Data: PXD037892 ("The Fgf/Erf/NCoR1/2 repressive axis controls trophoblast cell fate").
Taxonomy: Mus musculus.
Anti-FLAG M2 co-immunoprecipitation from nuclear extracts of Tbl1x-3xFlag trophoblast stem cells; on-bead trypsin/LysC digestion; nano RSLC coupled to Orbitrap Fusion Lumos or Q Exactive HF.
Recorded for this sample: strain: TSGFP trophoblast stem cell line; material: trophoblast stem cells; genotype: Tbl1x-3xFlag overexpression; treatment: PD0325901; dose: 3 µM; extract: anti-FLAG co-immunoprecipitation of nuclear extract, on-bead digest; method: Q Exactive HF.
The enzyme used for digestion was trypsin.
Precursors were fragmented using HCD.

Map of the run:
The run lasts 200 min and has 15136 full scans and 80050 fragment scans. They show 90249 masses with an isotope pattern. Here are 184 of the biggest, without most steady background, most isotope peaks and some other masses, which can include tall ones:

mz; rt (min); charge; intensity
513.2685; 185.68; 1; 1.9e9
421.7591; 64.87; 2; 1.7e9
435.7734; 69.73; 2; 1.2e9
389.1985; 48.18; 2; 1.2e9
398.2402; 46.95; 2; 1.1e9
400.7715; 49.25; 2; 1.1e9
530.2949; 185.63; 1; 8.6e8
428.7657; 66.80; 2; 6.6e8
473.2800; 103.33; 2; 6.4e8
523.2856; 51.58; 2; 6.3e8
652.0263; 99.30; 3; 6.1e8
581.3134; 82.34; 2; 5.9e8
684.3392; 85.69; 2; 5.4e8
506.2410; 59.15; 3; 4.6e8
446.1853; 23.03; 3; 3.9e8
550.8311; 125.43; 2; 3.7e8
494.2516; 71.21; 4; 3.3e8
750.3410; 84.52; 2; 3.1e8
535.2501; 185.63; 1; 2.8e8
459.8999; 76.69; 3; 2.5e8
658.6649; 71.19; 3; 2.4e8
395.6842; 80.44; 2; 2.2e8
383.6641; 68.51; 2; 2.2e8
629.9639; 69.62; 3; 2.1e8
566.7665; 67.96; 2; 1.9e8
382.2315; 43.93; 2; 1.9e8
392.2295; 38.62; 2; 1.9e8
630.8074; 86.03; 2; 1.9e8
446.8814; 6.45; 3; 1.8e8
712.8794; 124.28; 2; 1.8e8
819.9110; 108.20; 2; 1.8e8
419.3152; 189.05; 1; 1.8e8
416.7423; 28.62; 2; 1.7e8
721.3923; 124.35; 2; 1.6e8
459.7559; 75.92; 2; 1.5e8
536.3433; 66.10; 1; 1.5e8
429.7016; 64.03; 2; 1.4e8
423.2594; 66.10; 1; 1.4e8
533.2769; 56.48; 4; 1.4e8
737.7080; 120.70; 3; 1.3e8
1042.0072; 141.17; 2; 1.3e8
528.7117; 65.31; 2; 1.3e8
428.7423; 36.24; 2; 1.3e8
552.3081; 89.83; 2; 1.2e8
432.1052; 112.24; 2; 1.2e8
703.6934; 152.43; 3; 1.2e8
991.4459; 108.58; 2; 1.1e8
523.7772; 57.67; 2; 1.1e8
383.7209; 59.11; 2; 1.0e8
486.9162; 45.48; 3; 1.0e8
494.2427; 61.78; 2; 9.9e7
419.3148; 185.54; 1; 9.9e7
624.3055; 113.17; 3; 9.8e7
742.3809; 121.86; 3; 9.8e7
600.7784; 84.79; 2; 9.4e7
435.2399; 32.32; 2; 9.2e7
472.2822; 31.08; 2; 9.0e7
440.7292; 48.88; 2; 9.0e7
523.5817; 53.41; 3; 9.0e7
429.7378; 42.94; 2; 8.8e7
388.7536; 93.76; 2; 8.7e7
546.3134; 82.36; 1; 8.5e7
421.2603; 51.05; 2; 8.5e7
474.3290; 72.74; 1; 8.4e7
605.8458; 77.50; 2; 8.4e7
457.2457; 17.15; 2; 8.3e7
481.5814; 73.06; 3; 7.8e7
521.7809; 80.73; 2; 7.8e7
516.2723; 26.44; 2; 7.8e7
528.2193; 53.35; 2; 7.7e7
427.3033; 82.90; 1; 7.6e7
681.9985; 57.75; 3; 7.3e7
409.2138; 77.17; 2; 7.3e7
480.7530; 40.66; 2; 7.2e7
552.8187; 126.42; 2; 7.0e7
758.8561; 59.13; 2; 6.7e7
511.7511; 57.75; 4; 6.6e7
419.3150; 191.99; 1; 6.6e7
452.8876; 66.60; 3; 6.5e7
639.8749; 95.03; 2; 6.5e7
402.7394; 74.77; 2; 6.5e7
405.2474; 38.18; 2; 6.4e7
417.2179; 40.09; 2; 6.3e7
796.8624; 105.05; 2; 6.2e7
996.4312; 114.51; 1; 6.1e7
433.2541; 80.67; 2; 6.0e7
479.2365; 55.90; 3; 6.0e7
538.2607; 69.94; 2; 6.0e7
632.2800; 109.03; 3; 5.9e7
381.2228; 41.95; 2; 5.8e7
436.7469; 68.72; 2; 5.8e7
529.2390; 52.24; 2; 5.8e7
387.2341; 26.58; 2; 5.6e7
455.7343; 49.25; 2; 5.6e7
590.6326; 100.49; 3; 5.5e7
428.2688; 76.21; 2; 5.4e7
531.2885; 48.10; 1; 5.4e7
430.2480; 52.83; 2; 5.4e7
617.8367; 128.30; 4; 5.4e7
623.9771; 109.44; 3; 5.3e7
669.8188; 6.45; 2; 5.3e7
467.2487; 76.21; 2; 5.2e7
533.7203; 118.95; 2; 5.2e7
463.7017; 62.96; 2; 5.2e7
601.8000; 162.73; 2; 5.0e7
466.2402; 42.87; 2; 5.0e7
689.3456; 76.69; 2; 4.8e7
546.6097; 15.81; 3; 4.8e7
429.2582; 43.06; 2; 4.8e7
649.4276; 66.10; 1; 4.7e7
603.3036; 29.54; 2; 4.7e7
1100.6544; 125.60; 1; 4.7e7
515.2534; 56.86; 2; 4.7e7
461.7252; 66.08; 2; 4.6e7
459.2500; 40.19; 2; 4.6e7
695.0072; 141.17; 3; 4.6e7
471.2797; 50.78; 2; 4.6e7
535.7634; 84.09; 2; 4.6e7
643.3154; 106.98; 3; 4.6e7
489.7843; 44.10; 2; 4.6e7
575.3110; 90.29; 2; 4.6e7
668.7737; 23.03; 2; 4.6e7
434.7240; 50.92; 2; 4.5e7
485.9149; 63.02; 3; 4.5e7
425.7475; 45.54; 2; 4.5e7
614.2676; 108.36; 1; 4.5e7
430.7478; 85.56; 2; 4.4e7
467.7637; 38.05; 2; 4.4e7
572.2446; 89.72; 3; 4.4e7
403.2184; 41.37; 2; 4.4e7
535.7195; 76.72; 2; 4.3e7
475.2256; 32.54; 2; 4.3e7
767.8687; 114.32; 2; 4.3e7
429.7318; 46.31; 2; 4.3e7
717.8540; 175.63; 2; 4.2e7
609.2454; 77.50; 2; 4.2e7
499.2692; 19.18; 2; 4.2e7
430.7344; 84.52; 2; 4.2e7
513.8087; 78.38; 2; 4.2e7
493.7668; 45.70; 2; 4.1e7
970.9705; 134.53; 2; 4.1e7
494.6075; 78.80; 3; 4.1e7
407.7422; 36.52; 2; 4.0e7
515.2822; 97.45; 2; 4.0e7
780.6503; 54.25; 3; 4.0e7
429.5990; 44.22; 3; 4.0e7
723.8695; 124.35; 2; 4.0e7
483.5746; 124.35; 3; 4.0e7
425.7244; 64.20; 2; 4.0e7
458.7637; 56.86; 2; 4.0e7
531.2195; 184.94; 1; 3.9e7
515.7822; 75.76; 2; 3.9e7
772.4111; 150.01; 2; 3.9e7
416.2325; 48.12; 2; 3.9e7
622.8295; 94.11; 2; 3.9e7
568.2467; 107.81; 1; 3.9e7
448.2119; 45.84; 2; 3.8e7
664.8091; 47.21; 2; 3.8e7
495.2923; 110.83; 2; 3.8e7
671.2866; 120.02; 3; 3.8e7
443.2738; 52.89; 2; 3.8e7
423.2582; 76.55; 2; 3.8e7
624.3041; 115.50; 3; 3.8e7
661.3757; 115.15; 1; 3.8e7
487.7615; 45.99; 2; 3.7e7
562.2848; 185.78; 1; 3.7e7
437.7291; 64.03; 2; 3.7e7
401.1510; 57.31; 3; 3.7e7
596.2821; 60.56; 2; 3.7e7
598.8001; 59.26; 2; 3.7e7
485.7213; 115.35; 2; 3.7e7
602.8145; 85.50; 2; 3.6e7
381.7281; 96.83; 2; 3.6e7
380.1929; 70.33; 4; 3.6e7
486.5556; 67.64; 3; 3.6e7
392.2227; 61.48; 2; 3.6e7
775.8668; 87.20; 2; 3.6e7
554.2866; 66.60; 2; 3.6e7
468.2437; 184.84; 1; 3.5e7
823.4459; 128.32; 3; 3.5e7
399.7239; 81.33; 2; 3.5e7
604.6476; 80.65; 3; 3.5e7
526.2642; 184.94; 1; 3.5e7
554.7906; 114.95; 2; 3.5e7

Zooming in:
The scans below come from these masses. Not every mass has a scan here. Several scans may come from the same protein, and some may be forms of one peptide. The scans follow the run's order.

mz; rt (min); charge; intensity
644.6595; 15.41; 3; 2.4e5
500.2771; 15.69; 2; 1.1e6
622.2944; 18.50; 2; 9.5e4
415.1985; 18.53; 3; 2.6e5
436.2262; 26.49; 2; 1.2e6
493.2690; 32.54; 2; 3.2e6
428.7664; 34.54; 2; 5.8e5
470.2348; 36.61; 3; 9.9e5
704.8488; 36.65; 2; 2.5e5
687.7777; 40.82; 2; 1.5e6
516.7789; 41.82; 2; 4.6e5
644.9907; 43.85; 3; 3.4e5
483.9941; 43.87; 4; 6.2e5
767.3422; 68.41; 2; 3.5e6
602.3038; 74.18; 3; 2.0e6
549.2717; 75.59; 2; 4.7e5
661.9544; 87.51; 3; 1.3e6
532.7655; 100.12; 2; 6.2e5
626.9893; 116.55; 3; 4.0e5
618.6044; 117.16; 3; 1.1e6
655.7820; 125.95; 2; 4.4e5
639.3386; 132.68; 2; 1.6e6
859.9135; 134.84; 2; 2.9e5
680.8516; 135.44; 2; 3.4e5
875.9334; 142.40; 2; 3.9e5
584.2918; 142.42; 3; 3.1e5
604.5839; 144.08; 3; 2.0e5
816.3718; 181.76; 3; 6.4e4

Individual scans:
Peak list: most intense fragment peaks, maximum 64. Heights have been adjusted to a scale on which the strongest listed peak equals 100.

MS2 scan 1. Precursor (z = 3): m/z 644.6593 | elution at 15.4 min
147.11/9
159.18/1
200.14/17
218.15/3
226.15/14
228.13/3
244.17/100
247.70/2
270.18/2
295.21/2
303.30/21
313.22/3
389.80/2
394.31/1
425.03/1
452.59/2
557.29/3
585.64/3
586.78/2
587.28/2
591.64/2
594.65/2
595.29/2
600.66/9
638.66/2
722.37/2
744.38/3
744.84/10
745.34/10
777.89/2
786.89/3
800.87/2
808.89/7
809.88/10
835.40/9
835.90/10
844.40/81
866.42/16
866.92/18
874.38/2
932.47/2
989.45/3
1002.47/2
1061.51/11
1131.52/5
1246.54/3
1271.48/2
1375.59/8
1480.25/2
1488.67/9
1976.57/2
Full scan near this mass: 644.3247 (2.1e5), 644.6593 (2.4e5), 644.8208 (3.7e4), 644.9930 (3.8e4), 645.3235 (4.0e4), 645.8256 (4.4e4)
Best hit: none found

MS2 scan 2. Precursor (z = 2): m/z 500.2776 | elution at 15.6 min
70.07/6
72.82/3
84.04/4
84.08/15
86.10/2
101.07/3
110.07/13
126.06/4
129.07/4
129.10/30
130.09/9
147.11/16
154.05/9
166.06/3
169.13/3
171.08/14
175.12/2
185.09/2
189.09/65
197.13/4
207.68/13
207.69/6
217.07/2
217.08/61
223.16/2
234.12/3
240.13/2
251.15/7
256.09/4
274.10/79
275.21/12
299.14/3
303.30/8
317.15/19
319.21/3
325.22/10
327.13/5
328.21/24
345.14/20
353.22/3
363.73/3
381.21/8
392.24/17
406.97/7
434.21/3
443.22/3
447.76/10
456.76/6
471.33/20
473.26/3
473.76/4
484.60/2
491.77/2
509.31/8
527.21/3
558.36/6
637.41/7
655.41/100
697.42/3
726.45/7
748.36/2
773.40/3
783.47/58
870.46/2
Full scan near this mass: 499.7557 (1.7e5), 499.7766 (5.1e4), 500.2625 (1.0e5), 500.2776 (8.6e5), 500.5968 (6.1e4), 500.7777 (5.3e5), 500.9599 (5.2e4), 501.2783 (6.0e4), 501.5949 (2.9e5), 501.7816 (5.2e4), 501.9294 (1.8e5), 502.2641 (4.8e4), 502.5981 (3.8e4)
Best hit: SEGAPSPVKK
Conf.: confident
Source protein: Protein ELYS (Ahctf1, Q8CJF7)
Fragment assignments: 70.07 is imm P, 84.04 is imm E-H2O, 84.08 is imm K-NH3, 101.07 is internal-GA-CO, 129.07 is internal-GA, 129.10 is y1-H2O, 130.09 is y1-NH3, 147.11 is y1, 169.13 is internal-PV-CO, 185.09 is internal-PS, 189.09 is a2, 197.13 is internal-PV, 217.08 is b2, 256.09 is b3-H2O, 274.10 is b3, 275.21 is y2, 317.15 is a4, 319.21 is y6-H2O(2+), 325.22 is internal-PVK, 327.13 is b4-H2O, 328.21 is y6(2+), 345.14 is b4, 363.73 is y7(2+), 381.21 is internal-PSPV, 392.24 is y8(2+), 447.76 is y9-H2O(2+), 456.76 is y9(2+), 471.33 is y4, 509.31 is internal-PSPVK, 558.36 is y5, 637.41 is y6-H2O, 655.41 is y6, 726.45 is y7, 783.47 is y8

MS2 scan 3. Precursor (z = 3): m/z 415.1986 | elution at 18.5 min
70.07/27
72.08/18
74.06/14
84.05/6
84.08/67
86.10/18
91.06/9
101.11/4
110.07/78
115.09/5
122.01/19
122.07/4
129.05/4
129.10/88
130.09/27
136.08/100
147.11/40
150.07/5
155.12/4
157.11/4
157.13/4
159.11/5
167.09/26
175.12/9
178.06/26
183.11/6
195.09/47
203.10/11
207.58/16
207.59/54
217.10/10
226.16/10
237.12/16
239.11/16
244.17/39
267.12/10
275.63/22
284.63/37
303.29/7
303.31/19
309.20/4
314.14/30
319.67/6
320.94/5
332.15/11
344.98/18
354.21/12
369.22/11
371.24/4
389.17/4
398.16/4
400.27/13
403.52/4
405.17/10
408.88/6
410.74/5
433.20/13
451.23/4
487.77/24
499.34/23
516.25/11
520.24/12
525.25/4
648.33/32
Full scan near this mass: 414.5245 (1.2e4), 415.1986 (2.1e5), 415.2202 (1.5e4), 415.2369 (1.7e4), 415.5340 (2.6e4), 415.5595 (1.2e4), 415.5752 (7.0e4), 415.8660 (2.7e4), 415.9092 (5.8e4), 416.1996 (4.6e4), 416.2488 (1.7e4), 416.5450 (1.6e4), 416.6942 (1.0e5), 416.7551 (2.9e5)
Best hit: GHHTYC[Methylthio]VRPK
Conf.: confident
Source protein: Bromodomain adjacent to zinc finger domain protein 1A (Baz1a, O88379)
Fragment assignments: 70.07 is imm P, 72.08 is imm V, 74.06 is y1(2+), 84.08 is imm K-NH3, 101.11 is imm K, 110.07 is imm H, 129.10 is y1-H2O, 130.09 is y1-NH3, 136.08 is imm Y, 147.11 is y1, 167.09 is a2, 195.09 is b2, 217.10 is b4(2+), 226.16 is y2-H2O, 239.11 is internal-HT, 244.17 is y2, 314.14 is b3-H2O, 332.15 is b3, 400.27 is y3, 405.17 is internal-C[Methylthio]VR, 433.20 is b4, 499.34 is y4, 516.25 is y8-H2O(2+), 525.25 is y8(2+), 648.33 is y5

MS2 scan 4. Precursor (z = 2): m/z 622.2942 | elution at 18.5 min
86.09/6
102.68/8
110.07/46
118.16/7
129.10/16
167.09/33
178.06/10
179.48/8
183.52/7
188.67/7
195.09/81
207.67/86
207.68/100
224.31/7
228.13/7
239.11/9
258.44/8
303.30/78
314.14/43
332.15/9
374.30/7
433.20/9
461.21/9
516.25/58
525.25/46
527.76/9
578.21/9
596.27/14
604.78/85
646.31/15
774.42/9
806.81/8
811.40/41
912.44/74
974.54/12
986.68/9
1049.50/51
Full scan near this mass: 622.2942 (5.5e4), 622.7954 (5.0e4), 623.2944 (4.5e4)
Same neutral mass as scan 3, in a different charge state and at about the same time. The peaks in common include that scan's b2, b3, b4 and y8(2+).
Best hit: GHHTYC[Methylthio]VRPK
Conf.: probable
Source protein: Bromodomain adjacent to zinc finger domain protein 1A (Baz1a, O88379)
Fragment assignments: 110.07 is imm H, 129.10 is y1-H2O, 167.09 is a2, 195.09 is b2, 239.11 is internal-HT, 314.14 is b3-H2O, 332.15 is b3, 433.20 is b4, 516.25 is y8-H2O(2+), 525.25 is y8(2+), 596.27 is b5, 811.40 is y6, 912.44 is y7, 1049.50 is y8

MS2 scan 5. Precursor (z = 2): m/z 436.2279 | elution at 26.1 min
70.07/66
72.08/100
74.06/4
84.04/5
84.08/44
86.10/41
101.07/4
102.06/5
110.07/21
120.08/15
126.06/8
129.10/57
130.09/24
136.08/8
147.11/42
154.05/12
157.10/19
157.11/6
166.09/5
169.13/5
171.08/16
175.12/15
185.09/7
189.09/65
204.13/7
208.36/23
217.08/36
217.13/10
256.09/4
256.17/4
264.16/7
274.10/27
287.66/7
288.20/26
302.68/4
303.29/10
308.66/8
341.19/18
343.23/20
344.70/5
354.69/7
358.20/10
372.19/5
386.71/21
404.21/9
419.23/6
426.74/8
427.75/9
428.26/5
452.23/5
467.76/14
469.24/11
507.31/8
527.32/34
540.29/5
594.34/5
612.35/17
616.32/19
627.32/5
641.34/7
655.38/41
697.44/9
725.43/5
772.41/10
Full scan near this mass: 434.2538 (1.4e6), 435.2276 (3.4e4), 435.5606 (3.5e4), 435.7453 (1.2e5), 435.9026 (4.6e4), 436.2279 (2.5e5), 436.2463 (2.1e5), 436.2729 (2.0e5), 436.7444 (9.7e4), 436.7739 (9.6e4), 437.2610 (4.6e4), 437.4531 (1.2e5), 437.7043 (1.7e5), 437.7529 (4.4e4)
Relative to scan 2, this peptide measures about 128.10 Da lighter. Recurring here: that scan's b2, b3 and y1. Moved by the same mass, divided by the ion's charge: scan 2's y4 to 343.23 (y3 here), y6 to 527.32 (y5 here), y6(2+) to 264.16 (y5(2+) here), y8 to 655.38 (y7 here).
Best hit: SEGAPSPVK
Conf.: confident
Source protein: Protein ELYS (Ahctf1, Q8CJF7)
Fragment assignments: 70.07 is imm P, 72.08 is imm V, 84.04 is imm E-H2O, 84.08 is imm K-NH3, 102.06 is imm E, 129.10 is y1-H2O, 130.09 is y1-NH3, 147.11 is y1, 157.10 is internal-PS-CO, 185.09 is internal-PS, 189.09 is a2, 217.08 is b2, 256.09 is b3-H2O, 264.16 is y5(2+), 274.10 is b3, 343.23 is y3, 527.32 is y5, 655.38 is y7

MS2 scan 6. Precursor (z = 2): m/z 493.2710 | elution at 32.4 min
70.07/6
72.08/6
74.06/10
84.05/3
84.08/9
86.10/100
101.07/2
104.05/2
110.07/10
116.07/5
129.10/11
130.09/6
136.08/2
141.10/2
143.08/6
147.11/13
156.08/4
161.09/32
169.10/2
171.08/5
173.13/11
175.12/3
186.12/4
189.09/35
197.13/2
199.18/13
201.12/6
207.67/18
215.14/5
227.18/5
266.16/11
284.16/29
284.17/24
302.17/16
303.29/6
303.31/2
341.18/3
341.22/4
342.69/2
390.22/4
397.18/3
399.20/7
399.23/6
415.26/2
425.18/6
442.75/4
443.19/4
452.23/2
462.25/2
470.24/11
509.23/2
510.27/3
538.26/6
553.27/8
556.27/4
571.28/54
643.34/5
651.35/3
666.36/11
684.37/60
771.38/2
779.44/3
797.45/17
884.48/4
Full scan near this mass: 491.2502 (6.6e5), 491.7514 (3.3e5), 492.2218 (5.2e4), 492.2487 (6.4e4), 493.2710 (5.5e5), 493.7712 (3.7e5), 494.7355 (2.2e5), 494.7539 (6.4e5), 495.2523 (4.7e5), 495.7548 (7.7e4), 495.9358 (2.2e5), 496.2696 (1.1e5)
Best hit: TSILTADHK
Conf.: confident
Source protein: Protein ELYS (Ahctf1, Q8CJF7)
Fragment assignments: 74.06 is a1, 84.08 is imm K-NH3, 86.10 is imm L/I, 110.07 is imm H, 129.10 is y1-H2O, 130.09 is y1-NH3, 147.11 is y1, 161.09 is a2, 171.08 is b2-H2O, 173.13 is internal-SI-CO, 189.09 is b2, 197.13 is internal-LT-H2O, 199.18 is internal-IL-CO, 201.12 is internal-SI, 215.14 is internal-LT, 227.18 is internal-IL, 266.16 is y2-H2O, 284.16 is b3-H2O, 284.17 is y2, 302.17 is b3, 342.69 is y6(2+), 390.22 is y7-H2O(2+), 399.20 is y3, 399.23 is y7(2+), 415.26 is b4, 425.18 is internal-TADH, 442.75 is y8(2+), 452.23 is y4-H2O, 470.24 is y4, 553.27 is y5-H2O, 571.28 is y5, 666.36 is y6-H2O, 684.37 is y6, 779.44 is y7-H2O, 797.45 is y7, 884.48 is y8

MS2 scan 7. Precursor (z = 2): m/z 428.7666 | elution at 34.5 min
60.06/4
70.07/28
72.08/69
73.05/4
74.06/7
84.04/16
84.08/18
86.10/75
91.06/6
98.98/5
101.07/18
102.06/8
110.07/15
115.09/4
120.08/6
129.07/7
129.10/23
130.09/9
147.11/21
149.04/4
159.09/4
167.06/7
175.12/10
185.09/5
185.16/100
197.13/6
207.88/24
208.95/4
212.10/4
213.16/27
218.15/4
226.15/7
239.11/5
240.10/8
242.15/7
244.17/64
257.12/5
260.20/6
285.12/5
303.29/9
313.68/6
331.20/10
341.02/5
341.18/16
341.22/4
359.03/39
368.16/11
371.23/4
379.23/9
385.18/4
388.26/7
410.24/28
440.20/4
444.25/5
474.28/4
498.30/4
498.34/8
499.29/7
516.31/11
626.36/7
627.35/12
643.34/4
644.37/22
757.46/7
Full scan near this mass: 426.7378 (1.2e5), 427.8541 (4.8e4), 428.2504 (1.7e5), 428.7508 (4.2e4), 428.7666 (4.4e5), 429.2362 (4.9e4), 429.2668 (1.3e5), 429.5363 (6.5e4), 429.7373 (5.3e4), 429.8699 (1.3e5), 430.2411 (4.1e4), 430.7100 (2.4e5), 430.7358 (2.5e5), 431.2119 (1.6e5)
Best hit: VLQQQLK
Conf.: confident
Source protein: Pre-mRNA-splicing regulator WTAP (Wtap, Q9ER69)
Fragment assignments: 72.08 is imm V, 84.04 is imm Q-NH3, 84.08 is imm K-NH3, 86.10 is imm L/I, 101.07 is imm Q, 129.10 is y1-H2O, 130.09 is y1-NH3, 147.11 is y1, 185.16 is a2, 213.16 is b2, 242.15 is internal-LQ, 257.12 is internal-QQ, 260.20 is y2, 341.22 is b3, 371.23 is y3-NH3, 379.23 is y6(2+), 385.18 is internal-QQQ, 388.26 is y3, 498.30 is y4-H2O, 499.29 is y4-NH3, 516.31 is y4, 627.35 is y5-NH3, 644.37 is y5, 757.46 is y6

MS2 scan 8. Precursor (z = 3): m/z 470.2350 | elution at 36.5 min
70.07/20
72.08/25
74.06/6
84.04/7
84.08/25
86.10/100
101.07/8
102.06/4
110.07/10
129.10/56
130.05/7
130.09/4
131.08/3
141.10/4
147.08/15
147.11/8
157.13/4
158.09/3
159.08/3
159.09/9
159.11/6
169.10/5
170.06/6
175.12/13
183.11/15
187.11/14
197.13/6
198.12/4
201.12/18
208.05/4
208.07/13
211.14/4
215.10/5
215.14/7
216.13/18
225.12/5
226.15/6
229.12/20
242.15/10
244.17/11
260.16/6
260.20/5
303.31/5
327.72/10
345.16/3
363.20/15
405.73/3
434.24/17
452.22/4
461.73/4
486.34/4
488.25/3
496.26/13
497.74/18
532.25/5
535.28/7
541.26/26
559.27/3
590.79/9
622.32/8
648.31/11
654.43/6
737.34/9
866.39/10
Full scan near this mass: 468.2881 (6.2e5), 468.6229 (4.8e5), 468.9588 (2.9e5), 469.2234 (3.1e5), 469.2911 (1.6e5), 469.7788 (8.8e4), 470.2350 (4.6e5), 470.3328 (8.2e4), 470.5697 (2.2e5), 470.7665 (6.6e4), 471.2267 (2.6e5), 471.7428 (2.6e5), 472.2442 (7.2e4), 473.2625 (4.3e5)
Best hit: LDVSKEDSTASTR
Conf.: confident
Source protein: Protein ELYS (Ahctf1, Q8CJF7)
Fragment assignments: 72.08 is imm V, 74.06 is imm T, 84.04 is imm E-H2O, 84.08 is imm K-NH3, 86.10 is imm L/I, 102.06 is imm E, 131.08 is internal-AS-CO, 158.09 is y1-NH3, 159.08 is internal-AS, 159.11 is internal-VS-CO, 169.10 is internal-VS-H2O, 175.12 is y1, 187.11 is internal-VS, 198.12 is internal-SK-H2O, 201.12 is a2, 215.10 is internal-DV, 216.13 is internal-SK, 229.12 is b2, 363.20 is y3, 434.24 is y4, 497.74 is y9(2+), 532.25 is y10-H2O(2+), 535.28 is y5, 541.26 is y10(2+), 590.79 is y11(2+), 622.32 is y6, 648.31 is y12(2+), 737.34 is y7, 866.39 is y8

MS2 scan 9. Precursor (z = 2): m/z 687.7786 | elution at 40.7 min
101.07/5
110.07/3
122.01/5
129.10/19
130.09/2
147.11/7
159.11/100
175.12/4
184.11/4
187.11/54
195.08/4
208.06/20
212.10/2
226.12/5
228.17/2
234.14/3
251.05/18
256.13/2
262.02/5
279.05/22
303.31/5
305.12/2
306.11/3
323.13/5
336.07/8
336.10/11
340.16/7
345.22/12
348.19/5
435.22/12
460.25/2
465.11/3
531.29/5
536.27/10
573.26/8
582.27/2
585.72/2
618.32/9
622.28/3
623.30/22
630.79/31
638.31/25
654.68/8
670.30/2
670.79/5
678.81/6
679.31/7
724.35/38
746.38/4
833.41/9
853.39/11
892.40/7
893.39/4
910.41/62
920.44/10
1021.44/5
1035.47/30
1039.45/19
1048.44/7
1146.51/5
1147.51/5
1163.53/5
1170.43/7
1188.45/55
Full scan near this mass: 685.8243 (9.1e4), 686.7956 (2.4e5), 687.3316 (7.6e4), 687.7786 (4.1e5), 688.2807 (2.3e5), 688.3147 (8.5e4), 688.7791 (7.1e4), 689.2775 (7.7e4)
Best hit: SVC[Methylthio]EGETSTSNSK
Conf.: confident
Source protein: Protein ELYS (Ahctf1, Q8CJF7)
Fragment assignments: 129.10 is y1-H2O, 130.09 is y1-NH3, 147.11 is y1, 159.11 is a2, 187.11 is b2, 234.14 is y2, 251.05 is internal-C[Methylthio]E-CO, 279.05 is internal-C[Methylthio]E, 336.07 is internal-C[Methylthio]EG, 336.10 is b3, 348.19 is y3, 435.22 is y4, 465.11 is internal-C[Methylthio]EGE, 536.27 is y5, 585.72 is y11-H2O(2+), 623.30 is y6, 724.35 is y7, 853.39 is y8, 892.40 is y9-H2O, 893.39 is y9-NH3, 910.41 is y9, 1021.44 is y10-H2O, 1039.45 is y10, 1170.43 is y11-H2O, 1188.45 is y11

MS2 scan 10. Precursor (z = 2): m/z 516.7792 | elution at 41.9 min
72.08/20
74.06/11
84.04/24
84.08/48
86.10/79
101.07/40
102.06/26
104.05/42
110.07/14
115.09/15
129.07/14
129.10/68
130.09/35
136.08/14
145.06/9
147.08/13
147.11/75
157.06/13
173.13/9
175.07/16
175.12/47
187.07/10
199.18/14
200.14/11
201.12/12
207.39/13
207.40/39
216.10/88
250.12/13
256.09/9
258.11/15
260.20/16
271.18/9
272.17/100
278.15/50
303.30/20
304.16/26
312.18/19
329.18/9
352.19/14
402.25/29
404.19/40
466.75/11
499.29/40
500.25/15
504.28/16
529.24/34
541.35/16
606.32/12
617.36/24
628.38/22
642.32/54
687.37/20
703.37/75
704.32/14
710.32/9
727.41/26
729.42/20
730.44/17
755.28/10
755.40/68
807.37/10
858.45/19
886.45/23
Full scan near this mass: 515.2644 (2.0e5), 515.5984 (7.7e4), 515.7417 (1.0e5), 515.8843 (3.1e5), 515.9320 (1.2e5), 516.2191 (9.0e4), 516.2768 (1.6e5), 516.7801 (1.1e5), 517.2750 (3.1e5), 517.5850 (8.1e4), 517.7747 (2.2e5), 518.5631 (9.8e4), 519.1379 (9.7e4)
Best hit: RQEDLIMK
Conf.: probable
Source protein: Transcription initiation factor TFIID subunit 7 (Taf7, Q9R1C0)
Fragment assignments: 84.04 is imm E-H2O, 84.08 is imm K-NH3, 86.10 is imm L/I, 101.07 is imm Q, 102.06 is imm E, 104.05 is imm M, 129.10 is y1-H2O, 130.09 is y1-NH3, 147.11 is y1, 278.15 is y2, 529.24 is b4, 642.32 is b5, 727.41 is a6, 755.40 is b6, 858.45 is a7, 886.45 is b7

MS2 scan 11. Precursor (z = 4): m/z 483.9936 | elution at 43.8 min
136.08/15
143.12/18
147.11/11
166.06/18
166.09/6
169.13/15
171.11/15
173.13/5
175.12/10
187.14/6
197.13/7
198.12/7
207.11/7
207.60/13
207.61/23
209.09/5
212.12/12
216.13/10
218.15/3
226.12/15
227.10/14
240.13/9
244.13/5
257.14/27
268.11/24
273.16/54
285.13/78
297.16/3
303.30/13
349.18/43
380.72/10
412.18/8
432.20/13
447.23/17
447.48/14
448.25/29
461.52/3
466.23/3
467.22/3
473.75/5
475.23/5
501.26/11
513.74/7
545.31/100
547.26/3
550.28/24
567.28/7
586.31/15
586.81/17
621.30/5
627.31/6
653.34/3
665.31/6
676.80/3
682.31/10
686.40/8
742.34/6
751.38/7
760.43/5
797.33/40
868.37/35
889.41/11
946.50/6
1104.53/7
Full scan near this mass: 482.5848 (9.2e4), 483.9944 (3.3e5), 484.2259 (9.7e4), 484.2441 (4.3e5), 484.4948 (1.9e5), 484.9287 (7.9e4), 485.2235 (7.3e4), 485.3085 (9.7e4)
Best hit: FHFSDKPQADSKPVSSR
Conf.: confident
Source protein: Bromodomain adjacent to zinc finger domain protein 1A (Baz1a, O88379)
Fragment assignments: 169.13 is internal-PV-CO, 175.12 is y1, 197.13 is internal-PV, 198.12 is internal-PQ-CO, 207.60 is b3-H2O(2+), 216.13 is internal-SK, 226.12 is internal-PQ, 244.13 is internal-DK, 257.14 is a2, 273.16 is y5(2+), 285.13 is b2, 297.16 is internal-PQA, 349.18 is y3, 380.72 is y7(2+), 412.18 is internal-PQAD, 432.20 is b3, 447.23 is y16(4+), 447.48 is y16(4+) iso1, 448.25 is y4, 473.75 is y9(2+), 501.26 is y14(3+), 545.31 is y5, 550.28 is y15(3+), 586.31 is y11(2+), 586.81 is y11(2+) iso1, 627.31 is internal-PQADSK, 751.38 is y14(2+), 760.43 is y7, 946.50 is y9

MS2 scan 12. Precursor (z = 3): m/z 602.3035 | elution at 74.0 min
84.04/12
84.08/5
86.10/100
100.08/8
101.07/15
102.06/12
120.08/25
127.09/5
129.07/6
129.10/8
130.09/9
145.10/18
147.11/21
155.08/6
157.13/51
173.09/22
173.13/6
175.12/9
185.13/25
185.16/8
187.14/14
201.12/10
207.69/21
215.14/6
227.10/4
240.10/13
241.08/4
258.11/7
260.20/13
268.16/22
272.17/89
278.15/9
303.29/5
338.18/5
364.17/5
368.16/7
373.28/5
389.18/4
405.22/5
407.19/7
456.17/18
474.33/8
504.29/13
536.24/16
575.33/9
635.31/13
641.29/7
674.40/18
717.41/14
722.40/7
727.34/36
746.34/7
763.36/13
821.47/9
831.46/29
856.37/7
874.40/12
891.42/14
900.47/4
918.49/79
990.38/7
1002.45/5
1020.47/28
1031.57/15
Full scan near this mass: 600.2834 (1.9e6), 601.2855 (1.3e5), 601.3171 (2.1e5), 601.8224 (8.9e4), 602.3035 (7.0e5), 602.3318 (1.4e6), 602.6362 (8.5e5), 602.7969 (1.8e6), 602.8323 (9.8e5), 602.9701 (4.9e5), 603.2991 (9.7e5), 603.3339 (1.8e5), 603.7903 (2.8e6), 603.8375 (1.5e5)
Best hit: VPVHAVAFQEPENDPR
Conf.: probable
Source protein: Protein ELYS (Ahctf1, Q8CJF7)
Fragment assignments: 84.04 is imm E-H2O, 101.07 is imm Q, 102.06 is imm E, 120.08 is imm F, 175.12 is y1, 272.17 is y2, 364.17 is y6(2+), 405.22 is internal-PVHA, 456.17 is internal-PEND, 504.29 is b5, 575.33 is internal-PVHAVA, 674.40 is b7, 727.34 is y6, 821.47 is b8, 856.37 is y7
Looks chimeric with: ALEQQVEEMK, 2+, precursor 602.80. Ions: 147.11 is y1, 185.13 is b2, 278.15 is y2, 407.19 is y3, 536.24 is y4, 635.31 is y5, 763.36 is y6, 891.42 is y7, 1020.47 is y8

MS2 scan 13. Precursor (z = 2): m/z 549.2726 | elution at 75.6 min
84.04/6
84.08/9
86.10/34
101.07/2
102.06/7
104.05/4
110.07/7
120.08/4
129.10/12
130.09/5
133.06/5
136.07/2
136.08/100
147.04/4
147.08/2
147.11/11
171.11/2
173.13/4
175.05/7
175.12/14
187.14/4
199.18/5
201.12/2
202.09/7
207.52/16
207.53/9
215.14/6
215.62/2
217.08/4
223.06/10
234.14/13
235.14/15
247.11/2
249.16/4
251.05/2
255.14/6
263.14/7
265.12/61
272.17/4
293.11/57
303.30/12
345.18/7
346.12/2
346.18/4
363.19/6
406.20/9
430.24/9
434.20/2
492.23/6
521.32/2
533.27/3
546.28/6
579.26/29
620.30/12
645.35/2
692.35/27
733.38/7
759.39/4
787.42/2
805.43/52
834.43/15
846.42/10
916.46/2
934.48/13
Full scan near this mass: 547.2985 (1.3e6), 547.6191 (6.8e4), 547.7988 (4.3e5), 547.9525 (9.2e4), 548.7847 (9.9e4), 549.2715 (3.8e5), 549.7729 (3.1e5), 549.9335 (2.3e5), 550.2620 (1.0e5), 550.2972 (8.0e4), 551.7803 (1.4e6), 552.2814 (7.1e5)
Best hit: YELLSEESK
Conf.: confident
Source protein: Bromodomain adjacent to zinc finger domain protein 1A (Baz1a, O88379)
Fragment assignments: 84.04 is imm E-H2O, 84.08 is imm K-NH3, 86.10 is imm L/I, 102.06 is imm E, 129.10 is y1-H2O, 130.09 is y1-NH3, 136.08 is imm Y, 147.11 is y1, 173.13 is internal-LS-CO, 201.12 is internal-LS, 217.08 is internal-SE, 234.14 is y2, 265.12 is a2, 293.11 is b2, 345.18 is y3-H2O, 346.12 is internal-SEE, 363.19 is y3, 406.20 is b3, 492.23 is y4, 579.26 is y5, 692.35 is y6, 787.42 is y7-H2O, 805.43 is y7, 916.46 is y8-H2O, 934.48 is y8
Looks chimeric with: VYTLSVSGDR, 2+, precursor 548.78. Ions: 175.12 is y1, 263.14 is b2, 434.20 is y4, 533.27 is y5, 620.30 is y6, 733.38 is y7, 834.43 is y8

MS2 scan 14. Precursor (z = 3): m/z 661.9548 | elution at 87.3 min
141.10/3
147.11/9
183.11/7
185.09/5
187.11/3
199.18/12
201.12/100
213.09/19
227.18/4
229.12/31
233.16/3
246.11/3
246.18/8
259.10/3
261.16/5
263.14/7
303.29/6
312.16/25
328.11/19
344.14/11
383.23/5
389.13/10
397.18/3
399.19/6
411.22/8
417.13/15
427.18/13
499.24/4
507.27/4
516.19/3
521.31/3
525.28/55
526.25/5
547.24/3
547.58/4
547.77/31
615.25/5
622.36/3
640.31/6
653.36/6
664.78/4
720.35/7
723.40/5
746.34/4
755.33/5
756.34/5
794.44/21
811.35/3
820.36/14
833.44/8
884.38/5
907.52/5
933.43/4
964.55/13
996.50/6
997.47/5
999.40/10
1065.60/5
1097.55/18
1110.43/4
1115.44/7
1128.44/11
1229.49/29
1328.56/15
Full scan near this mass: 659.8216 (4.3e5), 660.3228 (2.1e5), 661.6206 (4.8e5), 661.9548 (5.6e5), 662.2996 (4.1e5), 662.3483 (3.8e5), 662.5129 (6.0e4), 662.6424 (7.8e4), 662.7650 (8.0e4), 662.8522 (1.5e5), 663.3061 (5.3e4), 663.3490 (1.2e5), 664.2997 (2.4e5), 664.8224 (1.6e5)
Best hit: DLDPDVVTEDEDDPGSHK selected as M+1
Conf.: confident
Source protein: Bromodomain adjacent to zinc finger domain protein 1A (Baz1a, O88379)
Fragment assignments: 147.11 is y1, 185.09 is internal-DP-CO, 201.12 is a2, 213.09 is internal-DP, 229.12 is b2, 263.14 is y5(2+), 312.16 is internal-PDV, 328.11 is internal-DPD, 344.14 is b3, 411.22 is internal-PDVV, 427.18 is internal-DPDV, 507.27 is y5-H2O, 525.28 is y5, 547.24 is y15(3+), 547.58 is y15(3+) iso1, 615.25 is y11(2+), 640.31 is y6, 664.78 is y12(2+), 755.33 is y7, 756.34 is y7 iso1, 811.35 is y15-H2O(2+), 820.36 is y15(2+), 884.38 is y8, 999.40 is y9, 1110.43 is y10-H2O, 1128.44 is y10, 1229.49 is y11, 1328.56 is y12

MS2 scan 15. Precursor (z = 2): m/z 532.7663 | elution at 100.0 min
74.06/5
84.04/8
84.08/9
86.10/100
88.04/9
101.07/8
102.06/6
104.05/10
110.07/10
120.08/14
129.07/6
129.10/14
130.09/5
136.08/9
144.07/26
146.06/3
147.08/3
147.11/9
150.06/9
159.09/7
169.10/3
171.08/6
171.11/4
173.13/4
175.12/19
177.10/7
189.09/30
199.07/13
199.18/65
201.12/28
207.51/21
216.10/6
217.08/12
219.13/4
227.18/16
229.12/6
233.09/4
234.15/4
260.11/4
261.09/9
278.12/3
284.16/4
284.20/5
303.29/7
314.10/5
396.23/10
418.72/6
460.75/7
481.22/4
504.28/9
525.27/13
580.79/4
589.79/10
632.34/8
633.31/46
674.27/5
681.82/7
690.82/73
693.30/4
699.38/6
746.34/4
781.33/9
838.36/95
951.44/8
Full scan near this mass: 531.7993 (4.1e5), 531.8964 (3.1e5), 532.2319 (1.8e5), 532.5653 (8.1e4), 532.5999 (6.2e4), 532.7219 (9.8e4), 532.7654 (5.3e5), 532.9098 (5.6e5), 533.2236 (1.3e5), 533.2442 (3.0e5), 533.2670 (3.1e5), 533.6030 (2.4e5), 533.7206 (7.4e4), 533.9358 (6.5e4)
Best hit: LLGC[Methylthio]QSIER
Conf.: confident
Source protein: Protein ELYS (Ahctf1, Q8CJF7)
Fragment assignments: 84.04 is imm E-H2O, 86.10 is imm L/I, 101.07 is imm Q, 102.06 is imm E, 175.12 is y1, 199.18 is a2, 227.18 is b2, 284.20 is b3, 504.28 is y4, 632.34 is y5, 781.33 is y6, 838.36 is y7, 951.44 is y8

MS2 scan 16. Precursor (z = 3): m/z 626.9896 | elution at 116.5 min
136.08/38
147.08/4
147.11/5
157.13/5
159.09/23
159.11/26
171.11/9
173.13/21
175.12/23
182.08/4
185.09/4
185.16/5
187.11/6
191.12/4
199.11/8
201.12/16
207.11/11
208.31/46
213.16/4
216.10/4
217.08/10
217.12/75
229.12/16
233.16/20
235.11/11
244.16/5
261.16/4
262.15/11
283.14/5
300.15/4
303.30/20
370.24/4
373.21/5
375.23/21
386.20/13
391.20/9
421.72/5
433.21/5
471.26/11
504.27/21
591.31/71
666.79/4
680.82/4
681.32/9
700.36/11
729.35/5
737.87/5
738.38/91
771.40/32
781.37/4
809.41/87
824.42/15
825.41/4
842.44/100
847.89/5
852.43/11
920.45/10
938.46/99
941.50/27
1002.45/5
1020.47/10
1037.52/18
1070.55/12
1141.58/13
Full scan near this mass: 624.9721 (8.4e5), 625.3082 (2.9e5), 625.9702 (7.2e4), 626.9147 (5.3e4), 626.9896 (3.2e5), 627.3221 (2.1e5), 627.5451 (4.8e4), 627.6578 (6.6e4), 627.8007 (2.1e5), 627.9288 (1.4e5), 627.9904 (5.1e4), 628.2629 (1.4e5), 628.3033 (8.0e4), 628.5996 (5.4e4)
Best hit: KQIGTGDAAVEAFSELSR
Conf.: confident
Source protein: Protein ELYS (Ahctf1, Q8CJF7)
Fragment assignments: 171.11 is internal-IG, 173.13 is internal-LS-CO, 175.12 is y1, 201.12 is internal-LS, 207.11 is internal-FS-CO, 216.10 is internal-GTG, 217.08 is internal-SE, 229.12 is internal-VE, 235.11 is internal-FS, 262.15 is y2, 300.15 is internal-AVE, 370.24 is b3, 375.23 is y3, 386.20 is b8(2+), 421.72 is b9(2+), 471.26 is b10(2+), 504.27 is y4, 591.31 is y5, 700.36 is b7, 738.38 is y6, 771.40 is b8, 809.41 is y7, 824.42 is b9-H2O, 825.41 is b9-NH3, 842.44 is b9, 920.45 is y8-H2O, 938.46 is y8, 941.50 is b10, 1037.52 is y9, 1070.55 is b11, 1141.58 is b12

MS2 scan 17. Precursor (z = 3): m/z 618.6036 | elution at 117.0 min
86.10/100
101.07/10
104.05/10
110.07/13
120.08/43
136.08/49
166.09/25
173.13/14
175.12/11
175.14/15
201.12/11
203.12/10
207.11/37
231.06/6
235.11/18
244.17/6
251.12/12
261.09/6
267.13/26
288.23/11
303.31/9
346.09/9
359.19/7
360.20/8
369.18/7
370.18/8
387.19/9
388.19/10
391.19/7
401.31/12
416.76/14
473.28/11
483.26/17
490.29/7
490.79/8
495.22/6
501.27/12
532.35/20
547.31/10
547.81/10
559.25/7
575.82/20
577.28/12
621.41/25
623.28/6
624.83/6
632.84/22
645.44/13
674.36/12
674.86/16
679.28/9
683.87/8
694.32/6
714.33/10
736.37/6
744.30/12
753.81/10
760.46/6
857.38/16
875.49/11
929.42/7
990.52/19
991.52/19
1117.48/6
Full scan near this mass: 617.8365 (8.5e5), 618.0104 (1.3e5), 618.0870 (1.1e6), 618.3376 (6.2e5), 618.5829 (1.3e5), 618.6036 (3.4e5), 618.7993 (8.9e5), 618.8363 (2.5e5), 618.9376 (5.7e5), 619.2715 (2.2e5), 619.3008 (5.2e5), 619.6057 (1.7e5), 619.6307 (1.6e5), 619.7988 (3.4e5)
Best hit: ISFMEEGMNTHWTDR
Conf.: confident
Source protein: Protein ELYS (Ahctf1, Q8CJF7)
Fragment assignments: 86.10 is imm L/I, 104.05 is imm M, 110.07 is imm H, 120.08 is imm F, 173.13 is a2, 175.12 is y1, 201.12 is b2, 391.19 is y3, 559.25 is y9(2+), 577.28 is y4, 679.28 is y11-H2O(2+), 714.33 is y5, 753.81 is y12(2+), 929.42 is y7, 1117.48 is y9

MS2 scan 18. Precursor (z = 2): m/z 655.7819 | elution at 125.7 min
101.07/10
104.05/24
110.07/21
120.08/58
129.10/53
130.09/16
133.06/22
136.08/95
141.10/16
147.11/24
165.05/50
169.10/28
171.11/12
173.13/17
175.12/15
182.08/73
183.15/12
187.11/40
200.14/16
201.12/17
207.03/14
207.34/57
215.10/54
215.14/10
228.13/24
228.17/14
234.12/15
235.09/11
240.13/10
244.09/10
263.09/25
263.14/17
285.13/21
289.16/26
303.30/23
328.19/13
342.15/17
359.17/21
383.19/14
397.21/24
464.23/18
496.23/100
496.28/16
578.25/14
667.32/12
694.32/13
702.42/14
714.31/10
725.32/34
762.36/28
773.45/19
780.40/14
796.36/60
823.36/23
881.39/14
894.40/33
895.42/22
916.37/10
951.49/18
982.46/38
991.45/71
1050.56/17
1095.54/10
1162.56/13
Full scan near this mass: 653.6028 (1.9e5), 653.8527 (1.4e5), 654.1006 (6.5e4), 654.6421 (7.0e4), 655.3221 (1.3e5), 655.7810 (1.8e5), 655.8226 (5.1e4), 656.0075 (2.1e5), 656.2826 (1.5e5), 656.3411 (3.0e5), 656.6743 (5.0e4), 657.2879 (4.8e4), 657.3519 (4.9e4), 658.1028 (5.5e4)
Best hit: C[Methylthio]GLPAETEWMK
Conf.: confident
Source protein: Protein ELYS (Ahctf1, Q8CJF7)
Fragment assignments: 104.05 is imm M, 129.10 is y1-H2O, 130.09 is y1-NH3, 147.11 is y1, 207.03 is b2, 464.23 is y3, 496.23 is y8(2+), 694.32 is y5, 714.31 is internal-PAETEW, 823.36 is y6, 894.40 is y7, 991.45 is y8
Looks chimeric with: DVLSVAFSSDNR, 2+, precursor 655.32. Ions: 175.12 is y1, 215.10 is b2, 289.16 is y2, 328.19 is b3, 578.25 is y5, 725.32 is y6, 796.36 is y7, 982.46 is y9, 1095.54 is y10

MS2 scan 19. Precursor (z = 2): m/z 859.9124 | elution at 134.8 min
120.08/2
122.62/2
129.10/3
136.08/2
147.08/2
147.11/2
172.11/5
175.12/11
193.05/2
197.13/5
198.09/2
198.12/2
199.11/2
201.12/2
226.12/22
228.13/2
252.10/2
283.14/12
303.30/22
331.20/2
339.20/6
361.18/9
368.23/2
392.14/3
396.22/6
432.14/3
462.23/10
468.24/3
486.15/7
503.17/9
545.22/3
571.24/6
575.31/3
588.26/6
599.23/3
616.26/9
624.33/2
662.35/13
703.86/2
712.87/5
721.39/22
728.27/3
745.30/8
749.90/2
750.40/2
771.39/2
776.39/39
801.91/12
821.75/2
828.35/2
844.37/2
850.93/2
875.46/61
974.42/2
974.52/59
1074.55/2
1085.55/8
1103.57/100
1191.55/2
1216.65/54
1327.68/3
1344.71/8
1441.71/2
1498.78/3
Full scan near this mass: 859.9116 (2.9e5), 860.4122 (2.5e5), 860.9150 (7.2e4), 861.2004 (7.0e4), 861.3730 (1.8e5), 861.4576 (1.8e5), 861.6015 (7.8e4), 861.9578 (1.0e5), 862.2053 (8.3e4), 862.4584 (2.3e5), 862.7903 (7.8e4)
Best hit: AC[Methylthio]GPQLEVVNSLTGER
Conf.: confident
Source protein: Protein ELYS (Ahctf1, Q8CJF7)
Fragment assignments: 175.12 is y1, 193.05 is a2, 198.12 is internal-PQ-CO, 201.12 is internal-SL, 226.12 is internal-PQ, 283.14 is internal-GPQ, 339.20 is internal-PQL, 361.18 is y3, 396.22 is internal-GPQL, 432.14 is internal-C[Methylthio]GPQ, 462.23 is y4, 468.24 is internal-PQLE, 486.15 is b5-NH3, 503.17 is b5, 575.31 is y5, 588.26 is a6, 599.23 is b6-NH3, 616.26 is b6, 662.35 is y6, 712.87 is y13-NH3(2+), 721.39 is y13(2+), 728.27 is b7-NH3, 745.30 is b7, 749.90 is y14(2+), 750.40 is y14(2+) iso1, 776.39 is y7, 844.37 is b8, 875.46 is y8, 974.52 is y9, 1085.55 is y10-H2O, 1103.57 is y10, 1216.65 is y11, 1327.68 is y12-NH3, 1344.71 is y12, 1498.78 is y14

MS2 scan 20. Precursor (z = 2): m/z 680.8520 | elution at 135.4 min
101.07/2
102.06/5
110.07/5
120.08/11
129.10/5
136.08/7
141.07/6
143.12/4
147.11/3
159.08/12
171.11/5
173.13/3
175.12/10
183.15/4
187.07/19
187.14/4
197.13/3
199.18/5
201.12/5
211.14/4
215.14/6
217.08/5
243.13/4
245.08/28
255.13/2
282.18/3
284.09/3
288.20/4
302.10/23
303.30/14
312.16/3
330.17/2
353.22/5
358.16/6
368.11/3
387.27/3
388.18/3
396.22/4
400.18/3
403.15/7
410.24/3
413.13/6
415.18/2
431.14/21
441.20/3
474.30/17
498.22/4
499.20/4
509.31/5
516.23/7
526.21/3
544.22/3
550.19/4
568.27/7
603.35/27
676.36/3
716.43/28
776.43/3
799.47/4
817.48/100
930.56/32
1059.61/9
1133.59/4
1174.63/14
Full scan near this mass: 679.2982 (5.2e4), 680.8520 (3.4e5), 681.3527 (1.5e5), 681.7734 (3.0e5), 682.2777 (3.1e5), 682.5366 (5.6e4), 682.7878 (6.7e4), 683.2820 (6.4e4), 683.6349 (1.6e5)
Best hit: GEDEITLESVLR
Conf.: confident
Source protein: Protein ELYS (Ahctf1, Q8CJF7)
Fragment assignments: 102.06 is imm E, 159.08 is a2, 175.12 is y1, 187.07 is b2, 187.14 is internal-IT-CO, 197.13 is internal-IT-H2O, 215.14 is internal-IT, 217.08 is internal-ES, 243.13 is internal-EI, 245.08 is internal-ED, 284.09 is b3-H2O, 288.20 is y2, 302.10 is b3, 312.16 is internal-LES-H2O, 330.17 is internal-LES, 358.16 is internal-DEI, 387.27 is y3, 403.15 is a4, 413.13 is b4-H2O, 431.14 is b4, 474.30 is y4, 516.23 is a5, 526.21 is b5-H2O, 544.22 is b5, 603.35 is y5, 716.43 is y6, 799.47 is y7-H2O, 817.48 is y7, 930.56 is y8, 1059.61 is y9, 1174.63 is y10

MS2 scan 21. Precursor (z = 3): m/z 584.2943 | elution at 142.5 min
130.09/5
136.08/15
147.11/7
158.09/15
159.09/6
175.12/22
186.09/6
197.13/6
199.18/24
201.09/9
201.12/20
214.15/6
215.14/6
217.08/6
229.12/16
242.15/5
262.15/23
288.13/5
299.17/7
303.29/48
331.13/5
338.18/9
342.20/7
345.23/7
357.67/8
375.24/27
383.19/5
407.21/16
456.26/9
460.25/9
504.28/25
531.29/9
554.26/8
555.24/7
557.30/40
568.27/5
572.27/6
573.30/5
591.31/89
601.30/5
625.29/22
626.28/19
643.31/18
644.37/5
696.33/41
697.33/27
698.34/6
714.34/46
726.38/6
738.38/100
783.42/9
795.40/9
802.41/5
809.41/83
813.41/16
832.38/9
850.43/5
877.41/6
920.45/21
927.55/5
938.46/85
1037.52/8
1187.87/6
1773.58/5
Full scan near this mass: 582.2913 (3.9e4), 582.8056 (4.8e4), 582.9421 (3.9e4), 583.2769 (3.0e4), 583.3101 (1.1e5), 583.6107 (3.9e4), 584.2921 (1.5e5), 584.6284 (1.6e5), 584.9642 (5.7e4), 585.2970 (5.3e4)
Compared with scan 16, the neutral mass is about 128.09 Da lighter. Recurring here: scan 16's y2, y3, y4, y5, y6, y7, y8 and y9. Shifted by that mass: that scan's b7 to 572.27 (b6 here), b8 to 643.31 (b7 here), b9 to 714.34 (b8 here), b10 to 813.41 (b9 here).
Best hit: QIGTGDAAVEAFSELSR
Conf.: confident
Source protein: Protein ELYS (Ahctf1, Q8CJF7)
Fragment assignments: 158.09 is y1-NH3, 175.12 is y1, 201.09 is internal-EA, 201.12 is internal-LS, 214.15 is a2, 217.08 is internal-SE, 229.12 is internal-VE, 242.15 is b2, 262.15 is y2, 299.17 is b3, 331.13 is internal-GTGD, 375.24 is y3, 383.19 is b4-NH3, 504.28 is y4, 554.26 is b6-H2O, 555.24 is b6-NH3, 572.27 is b6, 573.30 is y5-H2O, 591.31 is y5, 625.29 is b7-H2O, 626.28 is b7-NH3, 643.31 is b7, 696.33 is b8-H2O, 714.34 is b8, 738.38 is y6, 795.40 is b9-H2O, 809.41 is y7, 813.41 is b9, 920.45 is y8-H2O, 938.46 is y8, 1037.52 is y9

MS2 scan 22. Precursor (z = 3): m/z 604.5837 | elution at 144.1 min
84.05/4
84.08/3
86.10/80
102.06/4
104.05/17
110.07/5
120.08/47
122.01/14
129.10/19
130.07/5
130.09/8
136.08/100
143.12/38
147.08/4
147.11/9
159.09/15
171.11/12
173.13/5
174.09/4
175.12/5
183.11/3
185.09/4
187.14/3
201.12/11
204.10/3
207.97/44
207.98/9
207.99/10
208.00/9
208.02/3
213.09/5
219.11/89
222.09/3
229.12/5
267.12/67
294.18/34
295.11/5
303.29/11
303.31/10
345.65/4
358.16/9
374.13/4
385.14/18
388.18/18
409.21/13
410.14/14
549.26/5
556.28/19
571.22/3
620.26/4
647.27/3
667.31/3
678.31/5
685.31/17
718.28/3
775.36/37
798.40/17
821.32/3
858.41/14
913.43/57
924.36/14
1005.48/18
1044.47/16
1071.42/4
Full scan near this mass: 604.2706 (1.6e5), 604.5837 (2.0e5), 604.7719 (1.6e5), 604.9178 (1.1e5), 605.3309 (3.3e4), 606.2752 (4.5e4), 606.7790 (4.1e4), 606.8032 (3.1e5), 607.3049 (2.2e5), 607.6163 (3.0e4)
Best hit: AVPDGDWFC[Methylthio]PEC[Methylthio]RPK
Conf.: confident
Source protein: Bromodomain adjacent to zinc finger domain protein 1A (Baz1a, O88379)
Fragment assignments: 84.05 is imm E-H2O, 84.08 is imm K-NH3, 102.06 is imm E, 120.08 is imm F, 129.10 is y1-H2O, 130.09 is y1-NH3, 143.12 is a2, 147.11 is y1, 159.09 is imm W, 171.11 is b2, 385.14 is internal-PDGD, 388.18 is y6(2+), 549.26 is y4, 571.22 is internal-PDGDW, 678.31 is y5, 718.28 is internal-PDGDWF, 775.36 is y6, 821.32 is y13(2+), 924.36 is y7, 1071.42 is y8

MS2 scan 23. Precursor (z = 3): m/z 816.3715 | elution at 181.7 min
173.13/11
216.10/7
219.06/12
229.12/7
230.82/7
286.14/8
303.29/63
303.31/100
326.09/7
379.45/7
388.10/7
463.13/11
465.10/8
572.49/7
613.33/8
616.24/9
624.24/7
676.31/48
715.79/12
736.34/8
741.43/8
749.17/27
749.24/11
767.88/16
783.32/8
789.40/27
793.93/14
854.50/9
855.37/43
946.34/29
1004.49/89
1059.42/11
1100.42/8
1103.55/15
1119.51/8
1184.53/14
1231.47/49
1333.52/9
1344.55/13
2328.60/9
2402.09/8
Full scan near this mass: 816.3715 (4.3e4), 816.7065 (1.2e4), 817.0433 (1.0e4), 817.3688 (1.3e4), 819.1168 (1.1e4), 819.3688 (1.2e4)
Best hit: WNHDC[Methylthio]LMIDGLVSQLGDEVEK
Conf.: probable
Source protein: Protein ELYS (Ahctf1, Q8CJF7)
Fragment assignments: 286.14 is internal-IDG, 616.24 is b10(2+), 676.31 is y6, 789.40 is y7, 946.34 is b7, 1004.49 is y9, 1059.42 is b8, 1103.55 is y10, 1231.47 is b10, 1344.55 is b11

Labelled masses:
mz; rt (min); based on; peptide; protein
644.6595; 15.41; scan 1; unassigned; -
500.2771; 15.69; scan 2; SEGAPSPVKK; Ahctf1
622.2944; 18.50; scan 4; GHHTYC[Methylthio]VRPK; Baz1a
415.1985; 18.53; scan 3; GHHTYC[Methylthio]VRPK; Baz1a
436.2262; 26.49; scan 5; SEGAPSPVK; Ahctf1
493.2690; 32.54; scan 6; TSILTADHK; Ahctf1
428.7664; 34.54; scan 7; VLQQQLK; Wtap
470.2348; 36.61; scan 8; LDVSKEDSTASTR; Ahctf1
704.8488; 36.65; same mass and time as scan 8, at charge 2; LDVSKEDSTASTR; Ahctf1
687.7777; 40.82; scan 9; SVC[Methylthio]EGETSTSNSK; Ahctf1
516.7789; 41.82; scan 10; RQEDLIMK; Taf7
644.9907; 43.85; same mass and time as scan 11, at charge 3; FHFSDKPQADSKPVSSR; Baz1a
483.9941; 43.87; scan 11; FHFSDKPQADSKPVSSR; Baz1a
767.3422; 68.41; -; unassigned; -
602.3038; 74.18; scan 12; VPVHAVAFQEPENDPR; Ahctf1
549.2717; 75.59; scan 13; YELLSEESK; Baz1a
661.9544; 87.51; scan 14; DLDPDVVTEDEDDPGSHK selected as M+1; Baz1a
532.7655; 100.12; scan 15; LLGC[Methylthio]QSIER; Ahctf1
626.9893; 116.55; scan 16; KQIGTGDAAVEAFSELSR; Ahctf1
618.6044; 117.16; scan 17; ISFMEEGMNTHWTDR; Ahctf1
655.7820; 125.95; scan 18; C[Methylthio]GLPAETEWMK; Ahctf1
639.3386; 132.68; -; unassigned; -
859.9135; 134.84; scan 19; AC[Methylthio]GPQLEVVNSLTGER; Ahctf1
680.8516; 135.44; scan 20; GEDEITLESVLR; Ahctf1
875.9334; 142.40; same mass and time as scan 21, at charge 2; QIGTGDAAVEAFSELSR; Ahctf1
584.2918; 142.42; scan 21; QIGTGDAAVEAFSELSR; Ahctf1
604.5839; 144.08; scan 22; AVPDGDWFC[Methylthio]PEC[Methylthio]RPK; Baz1a
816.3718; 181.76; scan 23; WNHDC[Methylthio]LMIDGLVSQLGDEVEK; Ahctf1

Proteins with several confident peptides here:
- Scans 2, 5, 6, 8, 9, 12, 15, 16, 17, 18, 19, 20, 21 and 23: 14 peptides of Protein ELYS (Ahctf1, Q8CJF7). These scans cover residues 24-35, 49-64, 265-280, 351-359, 718-738, 1234-1248, 1266-1276, 1311-1323, 1376-1402, 1417-1429 and 1443-1451 of its 2243 residues.
- Scans 3, 4, 11, 13, 14 and 22: 5 peptides of Bromodomain adjacent to zinc finger domain protein 1A (Baz1a, O88379). These scans cover residues 725-742, 943-959, 1017-1025, 1173-1182 and 1185-1199 of its 1555 residues.